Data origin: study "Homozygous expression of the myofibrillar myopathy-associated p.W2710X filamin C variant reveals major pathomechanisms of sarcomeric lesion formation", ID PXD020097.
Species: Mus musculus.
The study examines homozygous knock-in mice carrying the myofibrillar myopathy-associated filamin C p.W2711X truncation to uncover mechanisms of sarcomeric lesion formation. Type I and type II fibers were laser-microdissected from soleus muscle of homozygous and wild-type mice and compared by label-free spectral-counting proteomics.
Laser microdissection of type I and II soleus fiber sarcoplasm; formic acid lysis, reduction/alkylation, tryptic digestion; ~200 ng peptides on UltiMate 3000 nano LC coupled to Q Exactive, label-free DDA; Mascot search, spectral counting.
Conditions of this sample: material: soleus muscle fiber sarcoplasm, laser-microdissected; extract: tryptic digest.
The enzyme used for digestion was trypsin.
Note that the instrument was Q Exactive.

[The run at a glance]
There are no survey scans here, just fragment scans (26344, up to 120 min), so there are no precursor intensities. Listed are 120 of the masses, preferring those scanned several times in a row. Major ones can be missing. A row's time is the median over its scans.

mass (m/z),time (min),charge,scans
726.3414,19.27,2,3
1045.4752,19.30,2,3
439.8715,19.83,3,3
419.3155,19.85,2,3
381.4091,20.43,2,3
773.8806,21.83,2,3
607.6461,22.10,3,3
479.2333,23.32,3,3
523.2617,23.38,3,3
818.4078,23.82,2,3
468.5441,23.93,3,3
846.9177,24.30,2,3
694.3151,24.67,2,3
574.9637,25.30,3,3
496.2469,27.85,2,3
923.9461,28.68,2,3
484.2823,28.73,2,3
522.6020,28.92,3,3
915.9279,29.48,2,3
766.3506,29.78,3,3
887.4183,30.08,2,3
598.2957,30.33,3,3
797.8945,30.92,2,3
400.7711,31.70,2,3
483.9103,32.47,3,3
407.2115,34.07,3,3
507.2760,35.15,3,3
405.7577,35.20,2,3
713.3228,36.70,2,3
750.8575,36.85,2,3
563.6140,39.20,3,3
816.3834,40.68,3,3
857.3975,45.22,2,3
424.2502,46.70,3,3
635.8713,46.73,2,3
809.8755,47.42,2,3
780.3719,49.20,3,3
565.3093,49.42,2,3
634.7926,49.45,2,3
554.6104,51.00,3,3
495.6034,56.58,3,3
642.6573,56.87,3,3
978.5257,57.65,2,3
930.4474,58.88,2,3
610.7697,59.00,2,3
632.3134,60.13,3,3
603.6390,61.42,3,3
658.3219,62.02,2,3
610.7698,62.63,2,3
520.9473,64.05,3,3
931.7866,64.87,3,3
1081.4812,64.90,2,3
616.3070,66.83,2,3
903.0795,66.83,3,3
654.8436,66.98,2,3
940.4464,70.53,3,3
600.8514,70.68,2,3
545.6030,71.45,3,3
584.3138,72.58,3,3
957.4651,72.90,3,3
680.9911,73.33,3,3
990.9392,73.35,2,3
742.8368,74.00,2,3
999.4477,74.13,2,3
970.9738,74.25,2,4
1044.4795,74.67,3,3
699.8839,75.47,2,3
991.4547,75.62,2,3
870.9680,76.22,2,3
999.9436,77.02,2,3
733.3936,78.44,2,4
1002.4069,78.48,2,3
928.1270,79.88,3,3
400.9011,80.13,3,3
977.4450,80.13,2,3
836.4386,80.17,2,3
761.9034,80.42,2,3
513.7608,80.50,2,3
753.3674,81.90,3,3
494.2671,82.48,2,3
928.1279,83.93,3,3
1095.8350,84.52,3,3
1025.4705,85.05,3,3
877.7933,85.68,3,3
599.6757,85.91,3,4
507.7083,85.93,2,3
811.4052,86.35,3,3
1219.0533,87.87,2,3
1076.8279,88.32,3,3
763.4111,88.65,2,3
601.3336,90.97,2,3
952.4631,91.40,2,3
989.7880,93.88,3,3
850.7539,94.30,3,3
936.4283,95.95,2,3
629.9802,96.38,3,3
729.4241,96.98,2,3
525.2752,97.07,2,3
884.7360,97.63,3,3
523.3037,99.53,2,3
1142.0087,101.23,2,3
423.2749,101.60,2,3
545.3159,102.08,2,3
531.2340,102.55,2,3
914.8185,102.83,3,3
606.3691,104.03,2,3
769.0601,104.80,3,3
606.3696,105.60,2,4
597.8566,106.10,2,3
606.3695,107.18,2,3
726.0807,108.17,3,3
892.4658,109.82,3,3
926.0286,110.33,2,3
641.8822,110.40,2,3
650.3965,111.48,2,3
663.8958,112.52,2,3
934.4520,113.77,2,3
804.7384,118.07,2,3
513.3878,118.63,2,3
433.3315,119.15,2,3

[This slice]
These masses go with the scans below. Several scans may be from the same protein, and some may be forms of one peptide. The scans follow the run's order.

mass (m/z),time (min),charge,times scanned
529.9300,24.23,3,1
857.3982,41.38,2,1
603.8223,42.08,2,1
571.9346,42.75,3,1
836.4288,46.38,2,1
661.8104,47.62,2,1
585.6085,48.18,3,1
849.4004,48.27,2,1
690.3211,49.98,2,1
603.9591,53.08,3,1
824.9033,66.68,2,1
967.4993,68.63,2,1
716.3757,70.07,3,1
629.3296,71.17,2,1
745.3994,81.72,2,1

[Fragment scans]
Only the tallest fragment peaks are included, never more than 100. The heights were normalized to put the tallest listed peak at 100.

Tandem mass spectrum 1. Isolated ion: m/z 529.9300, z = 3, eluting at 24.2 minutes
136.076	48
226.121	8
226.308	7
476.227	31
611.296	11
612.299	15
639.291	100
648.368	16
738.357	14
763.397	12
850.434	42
Peak annotations: 648.368 is y6, 763.397 is y7 +D, 850.434 is y8 +S, 476.227 is b4, 639.291 is b5 +Y, 738.357 is b6 +V, 611.296 is a5, 136.076 is Y immonium
Top candidate: RFDGYVSDSATNKK (0.90)
From: Long-chain fatty acid transport protein 1 (Slc27a1, Q60714)

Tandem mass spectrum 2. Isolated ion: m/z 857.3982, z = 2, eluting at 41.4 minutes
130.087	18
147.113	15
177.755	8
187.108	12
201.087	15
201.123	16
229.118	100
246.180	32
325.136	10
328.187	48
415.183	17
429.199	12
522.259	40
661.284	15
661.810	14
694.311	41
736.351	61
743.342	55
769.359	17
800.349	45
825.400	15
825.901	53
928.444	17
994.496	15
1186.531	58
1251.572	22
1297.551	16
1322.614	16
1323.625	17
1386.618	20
Peak annotations: 147.113 is y1 +K, 246.180 is y2 +V, 522.259 is y4 +M[+15.9949]E, 800.349 is y6 +YD, 928.444 is y7 +K, 1186.531 is y9 +EE, 1386.618 is y11 +AE, 743.342 is y12^2 +V, 229.118 is b2 +ID, 328.187 is b3 +V, 130.087 is y1-NH3, 736.351 is y6-CH4SO, 1251.572 is y10-CH4SO, 1297.551 is y10-H2O, 1322.614 is y11-CH4SO, 661.284 is b11-H2O^2, 201.123 is a2, 825.400 is prec-CH4SO^2, 201.087 is int AE, 415.183 is int DVAE, 429.199 is int VAEE, 1323.625 is y11-CH4SO iso1
Top candidate: IDVAEEEKYDM[+15.9949]EVK (0.99)
From: Troponin I, fast skeletal muscle (Tnni2, P13412)

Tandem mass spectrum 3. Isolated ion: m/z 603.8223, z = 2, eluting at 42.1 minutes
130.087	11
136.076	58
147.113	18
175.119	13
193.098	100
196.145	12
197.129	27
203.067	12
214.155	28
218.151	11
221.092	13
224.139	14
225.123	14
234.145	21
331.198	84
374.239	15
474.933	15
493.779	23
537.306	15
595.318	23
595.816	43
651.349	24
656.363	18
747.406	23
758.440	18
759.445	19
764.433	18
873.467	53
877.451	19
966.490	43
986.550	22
Peak annotations: 147.113 is y1 +K, 234.145 is y2 +S, 331.198 is y3 +P, 758.440 is y6 +K[+57.0215]LE, 873.467 is y7 +D, 986.550 is y8 +L, 493.779 is y8^2, 221.092 is b2 +GY, 747.406 is b6, 130.087 is y1-NH3, 193.098 is a2, 136.076 is Y immonium
Top candidate: GYLDK[+57.0215]LEPSK (0.65); or GYLDKLE[+57.0215]PSK (0.05)
From: ATP synthase F(1) complex subunit alpha, mitochondrial (Atp5f1a, Q03265), if the peptide is right

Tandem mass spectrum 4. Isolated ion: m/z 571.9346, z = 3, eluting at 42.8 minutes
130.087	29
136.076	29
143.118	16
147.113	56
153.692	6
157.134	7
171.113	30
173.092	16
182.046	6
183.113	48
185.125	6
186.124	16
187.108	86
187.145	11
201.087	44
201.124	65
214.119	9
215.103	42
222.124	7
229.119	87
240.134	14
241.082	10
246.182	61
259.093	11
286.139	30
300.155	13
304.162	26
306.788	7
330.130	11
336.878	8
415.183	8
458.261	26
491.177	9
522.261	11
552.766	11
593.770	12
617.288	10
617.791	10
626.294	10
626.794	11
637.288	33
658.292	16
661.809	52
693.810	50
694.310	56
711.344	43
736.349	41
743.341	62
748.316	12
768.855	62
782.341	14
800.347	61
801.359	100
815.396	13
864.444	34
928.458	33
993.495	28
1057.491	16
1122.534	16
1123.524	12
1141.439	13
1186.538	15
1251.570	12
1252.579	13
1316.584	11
The same neutral mass as scan 2, at another charge. The peaks in common include that scan's b2, y1, y2, y4, y6, y9 and y12^2.
Peak annotations: 147.113 is y1 +K, 246.182 is y2 +V, 522.261 is y4 +M[+15.9949]E, 637.288 is y5 +D, 800.347 is y6 +Y, 1057.491 is y8 +EK, 1186.538 is y9 +E, 593.770 is y9^2, 658.292 is y10^2 +E, 693.810 is y11^2 +A, 743.341 is y12^2 +V, 229.119 is b2 +ID, 130.087 is y1-NH3, 458.261 is y4-CH4SO, 736.349 is y6-CH4SO, 782.341 is y6-H2O, 864.444 is y7-CH4SO, 993.495 is y8-CH4SO, 1122.534 is y9-CH4SO, 1251.570 is y10-CH4SO, 626.294 is y10-CH4SO^2, 661.809 is y11-CH4SO^2, 711.344 is y12-CH4SO^2, 201.124 is a2, 286.139 is int DVA, 300.155 is int VAE, 330.130 is int AEE, 415.183 is int DVAE, 136.076 is Y immonium, 626.794 is y10-CH4SO^2 iso1, 694.310 is y11^2 iso1, 1252.579 is y10-CH4SO iso1
Top candidate: IDVAEEEKYDM[+15.9949]EVK (0.99)
From: Troponin I, fast skeletal muscle (Tnni2, P13412)

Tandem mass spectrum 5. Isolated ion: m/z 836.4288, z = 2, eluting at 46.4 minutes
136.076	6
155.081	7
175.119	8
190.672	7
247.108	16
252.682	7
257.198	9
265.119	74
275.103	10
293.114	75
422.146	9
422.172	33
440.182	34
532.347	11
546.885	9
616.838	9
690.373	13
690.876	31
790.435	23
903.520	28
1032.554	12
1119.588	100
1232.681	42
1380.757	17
Peak annotations: 532.347 is y4, 790.435 is y6 +EE, 903.520 is y7 +I, 1032.554 is y8 +E, 1119.588 is y9 +S, 1232.681 is y10 +L, 616.838 is y10^2, 690.373 is y11^2 +F, 293.114 is b2 +EY, 440.182 is b3 +F, 257.198 is y2-H2O, 275.103 is b2-H2O, 422.172 is b3-H2O, 265.119 is a2, 136.076 is Y immonium
Top candidate: EYFLSEIEEEKKK (0.99)
From: Kelch-like protein 41 (Klhl41, A2AUC9)

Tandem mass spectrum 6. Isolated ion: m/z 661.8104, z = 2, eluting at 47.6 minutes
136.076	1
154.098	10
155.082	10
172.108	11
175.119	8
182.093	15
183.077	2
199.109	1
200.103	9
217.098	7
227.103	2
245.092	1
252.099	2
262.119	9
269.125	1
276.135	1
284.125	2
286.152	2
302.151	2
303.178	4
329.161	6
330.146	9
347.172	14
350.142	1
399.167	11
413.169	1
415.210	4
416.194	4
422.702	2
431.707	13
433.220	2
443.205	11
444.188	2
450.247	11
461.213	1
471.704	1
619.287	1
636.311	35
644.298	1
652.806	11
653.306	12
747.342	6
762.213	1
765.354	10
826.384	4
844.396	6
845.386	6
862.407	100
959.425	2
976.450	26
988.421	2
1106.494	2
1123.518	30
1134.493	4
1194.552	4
Peak annotations: 175.119 is y1 +R, 303.178 is y2 +Q, 450.247 is y3 +F, 636.311 is y5 +GE, 765.354 is y6 +E, 862.407 is y7 +P, 431.707 is y7^2, 976.450 is y8 +N, 1123.518 is y9 +F, 1194.552 is y10 +A, 200.103 is b2 +QA, 347.172 is b3 +F, 461.213 is b4 +N, 286.152 is y2-NH3, 433.220 is y3-NH3, 619.287 is y5-NH3, 747.342 is y6-H2O, 844.396 is y7-H2O, 845.386 is y7-NH3, 422.702 is y7-H2O^2, 959.425 is y8-NH3, 1106.494 is y9-NH3, 182.093 is b2-H2O, 183.077 is b2-NH3, 329.161 is b3-H2O, 330.146 is b3-NH3, 443.205 is b4-H2O, 444.188 is b4-NH3, 172.108 is a2, 652.806 is prec-H2O^2, 199.109 is int PE-CO, 227.103 is int PE, 262.119 is int FN, 276.135 is int FQ, 284.125 is int PEG, 413.169 is int PEGE, 653.306 is prec-H2O^2 iso1
Top candidate: QAFNPEGEFQR (0.99)
From: Myotilin (Myot, Q9JIF9)

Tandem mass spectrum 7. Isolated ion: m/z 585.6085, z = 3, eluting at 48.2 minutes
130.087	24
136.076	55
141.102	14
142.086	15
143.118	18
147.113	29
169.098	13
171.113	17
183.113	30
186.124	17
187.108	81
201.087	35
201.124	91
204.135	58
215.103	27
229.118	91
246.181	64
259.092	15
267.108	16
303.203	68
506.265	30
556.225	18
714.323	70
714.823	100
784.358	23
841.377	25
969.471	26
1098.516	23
Peak annotations: 147.113 is y1 +K, 246.181 is y2 +V, 506.265 is y4 +ME, 784.358 is y6 +YD, 969.471 is y7 +K[+57.0215], 1098.516 is y8 +E, 714.323 is y11^2 +AEE, 229.118 is b2 +ID, 130.087 is y1-NH3, 201.124 is a2, 143.118 is int VA-CO, 171.113 is int VA, 187.108 is int DV-CO, 201.087 is int AE, 215.103 is int DV, 259.092 is int EE, 136.076 is Y immonium, 714.823 is y11^2 iso1
Top candidate: IDVAEEEK[+57.0215]YDMEVK (0.35); or IDVAEEEKYD[+57.0215]MEVK (0.30)
From: Troponin I, fast skeletal muscle (Tnni2, P13412), if the peptide is right

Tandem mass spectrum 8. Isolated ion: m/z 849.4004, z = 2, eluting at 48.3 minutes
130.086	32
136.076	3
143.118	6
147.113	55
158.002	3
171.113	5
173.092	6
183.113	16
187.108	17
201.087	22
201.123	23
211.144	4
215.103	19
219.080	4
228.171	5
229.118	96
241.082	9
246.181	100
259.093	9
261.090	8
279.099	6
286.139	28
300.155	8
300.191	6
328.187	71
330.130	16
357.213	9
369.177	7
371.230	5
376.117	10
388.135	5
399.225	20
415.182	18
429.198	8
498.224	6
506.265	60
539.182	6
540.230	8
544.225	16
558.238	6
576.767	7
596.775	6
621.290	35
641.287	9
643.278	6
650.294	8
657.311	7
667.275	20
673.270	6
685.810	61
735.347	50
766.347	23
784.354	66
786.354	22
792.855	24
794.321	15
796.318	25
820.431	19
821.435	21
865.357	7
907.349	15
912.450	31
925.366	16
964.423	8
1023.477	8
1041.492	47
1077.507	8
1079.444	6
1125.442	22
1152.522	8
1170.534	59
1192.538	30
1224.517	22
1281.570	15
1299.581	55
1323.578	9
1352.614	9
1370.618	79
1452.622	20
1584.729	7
Compared with scan 2, this peptide measures about 16.00 Da lighter. The peaks in common include scan 2's b2, b3, y1 and y2. Shifted by that mass: that scan's y4 to 506.265, y6 to 784.354, y7 to 912.450, y9 to 1170.534, y11 to 1370.618.
Peak annotations: 147.113 is y1 +K, 246.181 is y2 +V, 506.265 is y4 +ME, 621.290 is y5 +D, 784.354 is y6 +Y, 912.450 is y7 +K, 1041.492 is y8 +E, 1170.534 is y9 +E, 1299.581 is y10 +E, 650.294 is y10^2, 1370.618 is y11 +A, 685.810 is y11^2, 735.347 is y12^2 +V, 792.855 is y13^2 +D, 229.118 is b2 +ID, 328.187 is b3 +V, 399.225 is b4 +A, 657.311 is b6 +EE, 786.354 is b7 +E, 1077.507 is b9 +KY, 1192.538 is b10 +D, 596.775 is b10^2, 1323.578 is b11 +M, 1452.622 is b12 +E, 130.086 is y1-NH3, 228.171 is y2-H2O, 357.213 is y3-H2O, 766.347 is y6-H2O, 1023.477 is y8-H2O, 1152.522 is y9-H2O, 576.767 is y9-H2O^2, 1281.570 is y10-H2O, 641.287 is y10-H2O^2, 1352.614 is y11-H2O, 201.123 is a2, 300.191 is a3, 371.230 is a4, 143.118 is int VA-CO, 171.113 is int VA, 173.092 is int AE-CO, 187.108 is int DV-CO, 201.087 is int AE, 215.103 is int DV, 241.082 is int EE-H2O, 259.093 is int EE, 261.090 is int ME, 279.099 is int YD, 286.139 is int DVA, 300.155 is int VAE, 330.130 is int AEE, 376.117 is int DME, 388.135 is int EEE, 415.182 is int DVAE, 429.198 is int VAEE, 539.182 is int YDME, 136.076 is Y immonium
Top candidate: IDVAEEEKYDMEVK (0.99)
From: Troponin I, fast skeletal muscle (Tnni2, P13412)

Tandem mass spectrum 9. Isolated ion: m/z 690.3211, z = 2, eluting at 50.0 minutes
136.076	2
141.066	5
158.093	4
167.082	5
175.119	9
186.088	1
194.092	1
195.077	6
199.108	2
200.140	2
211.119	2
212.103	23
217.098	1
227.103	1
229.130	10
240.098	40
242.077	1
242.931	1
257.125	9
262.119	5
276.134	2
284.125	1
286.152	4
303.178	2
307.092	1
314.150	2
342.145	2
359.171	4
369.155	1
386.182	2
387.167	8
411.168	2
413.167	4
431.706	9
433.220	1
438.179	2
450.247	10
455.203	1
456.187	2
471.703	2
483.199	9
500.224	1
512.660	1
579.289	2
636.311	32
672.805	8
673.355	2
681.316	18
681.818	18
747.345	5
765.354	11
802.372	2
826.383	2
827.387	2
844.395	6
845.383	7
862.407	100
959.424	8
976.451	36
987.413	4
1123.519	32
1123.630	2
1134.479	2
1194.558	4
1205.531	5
Compared with scan 6, the neutral mass is about 57.02 Da heavier. Recurring here: scan 6's y3, y5, y6, y7, y7^2, y8, y9 and y10. Moved by the same mass: that scan's b2 to 257.125.
Peak annotations: 175.119 is y1 +R, 303.178 is y2 +Q, 450.247 is y3 +F, 579.289 is y4 +E, 636.311 is y5 +G, 765.354 is y6 +E, 862.407 is y7 +P, 431.706 is y7^2, 976.451 is y8 +N, 1123.519 is y9 +F, 1194.558 is y10 +A, 186.088 is b1 +[+57.0215]-Q, 257.125 is b2 +A, 1205.531 is b10, 286.152 is y2-NH3, 433.220 is y3-NH3, 747.345 is y6-H2O, 844.395 is y7-H2O, 845.383 is y7-NH3, 959.424 is y8-NH3, 240.098 is b2-NH3, 386.182 is b3-H2O, 387.167 is b3-NH3, 500.224 is b4-H2O, 158.093 is a1, 229.130 is a2, 681.316 is prec-H2O^2, 199.108 is int PE-CO, 212.103 is int NP, 227.103 is int PE, 262.119 is int FN, 276.134 is int FQ, 284.125 is int PEG, 359.171 is int FNP, 413.167 is int PEGE, 681.818 is prec-H2O^2 iso1
Top candidate: [+57.0215]-QAFNPEGEFQR (0.85)
From: Myotilin (Myot, Q9JIF9)

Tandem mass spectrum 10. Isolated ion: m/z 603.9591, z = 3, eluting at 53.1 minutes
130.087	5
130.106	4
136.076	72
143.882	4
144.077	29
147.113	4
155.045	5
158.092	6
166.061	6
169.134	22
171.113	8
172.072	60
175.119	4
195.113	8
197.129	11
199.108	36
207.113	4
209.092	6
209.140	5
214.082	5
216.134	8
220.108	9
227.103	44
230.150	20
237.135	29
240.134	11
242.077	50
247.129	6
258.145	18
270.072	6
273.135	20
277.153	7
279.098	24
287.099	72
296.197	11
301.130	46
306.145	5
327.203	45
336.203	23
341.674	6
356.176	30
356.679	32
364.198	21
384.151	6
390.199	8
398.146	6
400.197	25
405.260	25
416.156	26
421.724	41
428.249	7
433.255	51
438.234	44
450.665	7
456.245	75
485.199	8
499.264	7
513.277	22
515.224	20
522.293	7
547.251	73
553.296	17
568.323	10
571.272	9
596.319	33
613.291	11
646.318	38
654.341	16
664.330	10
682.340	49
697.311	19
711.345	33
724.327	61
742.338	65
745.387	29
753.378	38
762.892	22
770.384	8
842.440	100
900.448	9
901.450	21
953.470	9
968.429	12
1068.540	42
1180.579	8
Peak annotations: no assignments
Top candidate: none found

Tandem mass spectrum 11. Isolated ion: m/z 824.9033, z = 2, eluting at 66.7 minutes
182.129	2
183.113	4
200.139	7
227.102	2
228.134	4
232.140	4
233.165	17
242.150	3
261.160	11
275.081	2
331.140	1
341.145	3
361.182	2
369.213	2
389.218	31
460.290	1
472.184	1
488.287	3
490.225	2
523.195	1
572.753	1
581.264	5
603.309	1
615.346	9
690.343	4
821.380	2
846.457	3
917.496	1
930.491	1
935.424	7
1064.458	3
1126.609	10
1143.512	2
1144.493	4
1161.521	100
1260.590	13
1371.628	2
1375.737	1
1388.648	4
Peak annotations: 232.140 is y2 +GR, 361.182 is y3 +E, 490.225 is y4 +E, 603.309 is y5 +I, 690.343 is y6 +S, 821.380 is y7 +M, 935.424 is y8 +N, 1064.458 is y9 +E, 1161.521 is y10 +P, 581.264 is y10^2, 1260.590 is y11 +V, 1388.648 is y12 +Q, 261.160 is b2 +FI, 389.218 is b3 +Q, 488.287 is b4 +V, 1143.512 is y10-H2O, 1144.493 is y10-NH3, 572.753 is y10-NH3^2, 1371.628 is y12-NH3, 233.165 is a2, 460.290 is a4, 200.139 is int QV-CO, 227.102 is int PE, 228.134 is int QV, 242.150 is int IQ, 341.145 is int PEN, 472.184 is int PENM
Top candidate: FIQVPENMSIEEGR (0.99)
From: Myotilin (Myot, Q9JIF9)

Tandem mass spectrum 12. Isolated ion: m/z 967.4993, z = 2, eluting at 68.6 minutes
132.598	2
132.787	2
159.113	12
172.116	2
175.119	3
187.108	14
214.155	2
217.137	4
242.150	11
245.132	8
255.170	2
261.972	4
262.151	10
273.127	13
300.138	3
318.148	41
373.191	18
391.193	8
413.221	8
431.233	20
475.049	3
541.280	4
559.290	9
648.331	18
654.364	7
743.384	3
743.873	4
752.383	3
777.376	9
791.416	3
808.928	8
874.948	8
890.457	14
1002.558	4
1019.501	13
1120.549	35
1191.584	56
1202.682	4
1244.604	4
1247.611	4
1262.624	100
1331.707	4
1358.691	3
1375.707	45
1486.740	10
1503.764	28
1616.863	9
Peak annotations: 175.119 is y1 +R, 262.151 is y2 +S, 391.193 is y3 +E, 648.331 is y5 +KE, 777.376 is y6 +E, 890.457 is y7 +L, 1019.501 is y8 +E, 1120.549 is y9 +T, 1191.584 is y10 +A, 1262.624 is y11 +A, 1375.707 is y12 +I, 1503.764 is y13 +Q, 752.383 is y13^2, 1616.863 is y14 +L, 808.928 is y14^2, 187.108 is b2 +SV, 318.148 is b3 +M, 431.233 is b4 +L, 559.290 is b5 +Q, 1244.604 is y11-H2O, 1358.691 is y12-NH3, 1486.740 is y13-NH3, 743.384 is y13-H2O^2, 743.873 is y13-NH3^2, 300.138 is b3-H2O, 413.221 is b4-H2O, 541.280 is b5-H2O, 654.364 is b6-H2O, 159.113 is a2, 214.155 is int LQ-CO, 217.137 is int ML-CO, 242.150 is int LQ, 245.132 is int ML, 373.191 is int MLQ
Top candidate: SVMLQIAATELEKEESR (0.99)
From: Troponin I, fast skeletal muscle (Tnni2, P13412)

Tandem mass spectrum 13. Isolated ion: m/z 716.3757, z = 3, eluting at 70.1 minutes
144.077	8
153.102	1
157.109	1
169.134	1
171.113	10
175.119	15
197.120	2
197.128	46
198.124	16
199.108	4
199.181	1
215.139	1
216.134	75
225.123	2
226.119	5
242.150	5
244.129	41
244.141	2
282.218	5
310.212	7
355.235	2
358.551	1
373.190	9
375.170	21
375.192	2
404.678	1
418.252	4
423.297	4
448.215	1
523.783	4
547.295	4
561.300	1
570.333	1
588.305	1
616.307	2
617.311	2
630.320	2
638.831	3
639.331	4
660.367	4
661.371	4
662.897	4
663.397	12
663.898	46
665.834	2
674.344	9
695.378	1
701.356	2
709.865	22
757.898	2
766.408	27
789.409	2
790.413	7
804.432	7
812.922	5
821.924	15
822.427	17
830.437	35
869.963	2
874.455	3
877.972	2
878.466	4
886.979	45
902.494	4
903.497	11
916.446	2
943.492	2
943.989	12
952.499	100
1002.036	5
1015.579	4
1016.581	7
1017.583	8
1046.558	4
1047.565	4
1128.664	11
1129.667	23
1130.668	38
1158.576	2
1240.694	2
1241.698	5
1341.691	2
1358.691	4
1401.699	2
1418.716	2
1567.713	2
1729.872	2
Peak annotations: 175.119 is y1 +R, 418.252 is y3 +SR, 547.295 is y4 +E, 804.432 is y6 +KE, 1046.558 is y8 +LE, 523.783 is y8^2, 588.305 is y9^2 +E, 638.831 is y10^2 +T, 674.344 is y11^2 +A, 1418.716 is y12 +A, 709.865 is y12^2, 766.408 is y13^2 +I, 830.437 is y14^2 +Q, 886.979 is y15^2 +L, 952.499 is y16^2 +M, 1002.036 is y17^2 +V, 244.129 is b2 +[+57.0215]-SV, 375.170 is b3 +M, 616.307 is b5 +LQ, 1729.872 is b15, 157.109 is y1-H2O, 916.446 is y7-NH3, 1158.576 is y9-NH3, 630.320 is y10-NH3^2, 665.834 is y11-NH3^2, 1401.699 is y12-NH3, 701.356 is y12-NH3^2, 757.898 is y13-NH3^2, 821.924 is y14-NH3^2, 877.972 is y15-H2O^2, 878.466 is y15-NH3^2, 943.492 is y16-H2O^2, 943.989 is y16-NH3^2, 226.119 is b2-H2O, 216.134 is a2, 242.150 is int LQ, 244.141 is int SR, 355.235 is int LQI, 373.190 is int MLQ, 639.331 is y10^2 iso1, 822.427 is y14-NH3^2 iso1, 1047.565 is y8 iso1
Top candidate: [+57.0215]-SVMLQIAATELEKEESRR (0.85)
From: Troponin I, fast skeletal muscle (Tnni2, P13412)

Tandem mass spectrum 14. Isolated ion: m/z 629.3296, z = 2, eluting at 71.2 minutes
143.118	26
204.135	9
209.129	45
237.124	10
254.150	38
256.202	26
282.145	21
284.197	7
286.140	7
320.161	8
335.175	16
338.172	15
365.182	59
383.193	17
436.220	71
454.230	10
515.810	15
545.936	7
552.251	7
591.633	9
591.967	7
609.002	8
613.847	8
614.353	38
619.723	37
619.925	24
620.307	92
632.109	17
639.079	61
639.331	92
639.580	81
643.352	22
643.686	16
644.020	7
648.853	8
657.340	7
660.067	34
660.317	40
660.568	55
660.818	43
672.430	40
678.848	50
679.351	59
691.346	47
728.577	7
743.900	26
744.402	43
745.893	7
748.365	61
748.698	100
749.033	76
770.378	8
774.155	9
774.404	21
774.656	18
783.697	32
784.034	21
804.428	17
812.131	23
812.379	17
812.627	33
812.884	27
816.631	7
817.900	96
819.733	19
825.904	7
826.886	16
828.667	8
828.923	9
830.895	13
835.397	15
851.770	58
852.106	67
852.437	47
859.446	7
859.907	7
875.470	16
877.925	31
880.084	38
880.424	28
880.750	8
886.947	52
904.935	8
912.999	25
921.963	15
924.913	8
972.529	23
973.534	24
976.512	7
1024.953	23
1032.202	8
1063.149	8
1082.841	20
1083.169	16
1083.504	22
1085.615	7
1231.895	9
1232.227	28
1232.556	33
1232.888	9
Peak annotations: 204.135 is y1 +K[+57.0215], 691.346 is y5, 804.428 is y6 +I, 875.470 is y7 +A, 383.193 is b4, 454.230 is b5 +A, 365.182 is b4-H2O, 436.220 is b5-H2O
Top candidate: LDPGAIMEQVK[+57.0215] (0.10); or LDPGAIM[+57.0215]EQVK (0.05); or LDPGAIME[+57.0215]QVK (0.05)
From: Mitochondrial import inner membrane translocase subunit Tim13 (Timm13, P62075), if the peptide is right

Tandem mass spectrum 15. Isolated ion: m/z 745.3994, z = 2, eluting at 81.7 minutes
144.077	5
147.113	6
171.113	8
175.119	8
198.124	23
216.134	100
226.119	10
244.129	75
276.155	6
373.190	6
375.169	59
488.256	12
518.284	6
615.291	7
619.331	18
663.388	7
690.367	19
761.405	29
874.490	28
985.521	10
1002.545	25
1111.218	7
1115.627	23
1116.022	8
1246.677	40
Relative to scan 13, this peptide measures about 657.32 Da lighter. Recurring here: scan 13's b2 and b3. Moved by the same mass: that scan's y6 to 147.113 (y1 here), y12 to 761.405 (y7 here).
Peak annotations: 147.113 is y1 +K, 276.155 is y2 +E, 518.284 is y4 +EL, 619.331 is y5 +T, 690.367 is y6 +A, 761.405 is y7 +A, 874.490 is y8 +I, 1002.545 is y9 +Q, 1115.627 is y10 +L, 1246.677 is y11 +M, 244.129 is b2 +[+57.0215]-SV, 375.169 is b3 +M, 488.256 is b4 +L, 985.521 is y9-NH3, 226.119 is b2-H2O, 216.134 is a2, 373.190 is int MLQ
Top candidate: [+57.0215]-SVMLQIAATELEK (0.70)
From: Troponin I, fast skeletal muscle (Tnni2, P13412), if the peptide is right

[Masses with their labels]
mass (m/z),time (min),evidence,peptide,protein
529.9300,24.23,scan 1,RFDGYVSDSATNKK,Slc27a1
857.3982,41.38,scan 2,IDVAEEEKYDM[+15.9949]EVK,Tnni2
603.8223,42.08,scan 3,GYLDK[+57.0215]LEPSK (uncertain),"Atp5f1a, if the peptide is right"
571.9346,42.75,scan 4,IDVAEEEKYDM[+15.9949]EVK,Tnni2
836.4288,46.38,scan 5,EYFLSEIEEEKKK,Klhl41
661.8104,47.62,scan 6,QAFNPEGEFQR,Myot
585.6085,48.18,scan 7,IDVAEEEK[+57.0215]YDMEVK (only a guess),"Tnni2, if the peptide is right"
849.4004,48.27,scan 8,IDVAEEEKYDMEVK,Tnni2
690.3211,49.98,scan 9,[+57.0215]-QAFNPEGEFQR,Myot
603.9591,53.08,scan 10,unknown,-
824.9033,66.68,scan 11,FIQVPENMSIEEGR,Myot
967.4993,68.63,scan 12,SVMLQIAATELEKEESR,Tnni2
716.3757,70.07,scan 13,[+57.0215]-SVMLQIAATELEKEESRR,Tnni2
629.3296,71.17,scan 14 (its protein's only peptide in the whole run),LDPGAIMEQVK[+57.0215] (only a guess),"Timm13, if the peptide is right (rests on one peptide)"
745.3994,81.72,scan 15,[+57.0215]-SVMLQIAATELEK (uncertain),"Tnni2, if the peptide is right"

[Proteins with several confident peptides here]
- Scans 2, 4, 8, 12 and 13: 3 peptides of Troponin I, fast skeletal muscle (Tnni2, P13412). These scans cover residues 20-37 and 72-85 of its 182 residues. Scans 7 and 15 may belong here too.
- Scans 6, 9 and 11: 2 peptides of Myotilin (Myot, Q9JIF9). These scans cover residues 250-263 and 473-483 of its 496 residues.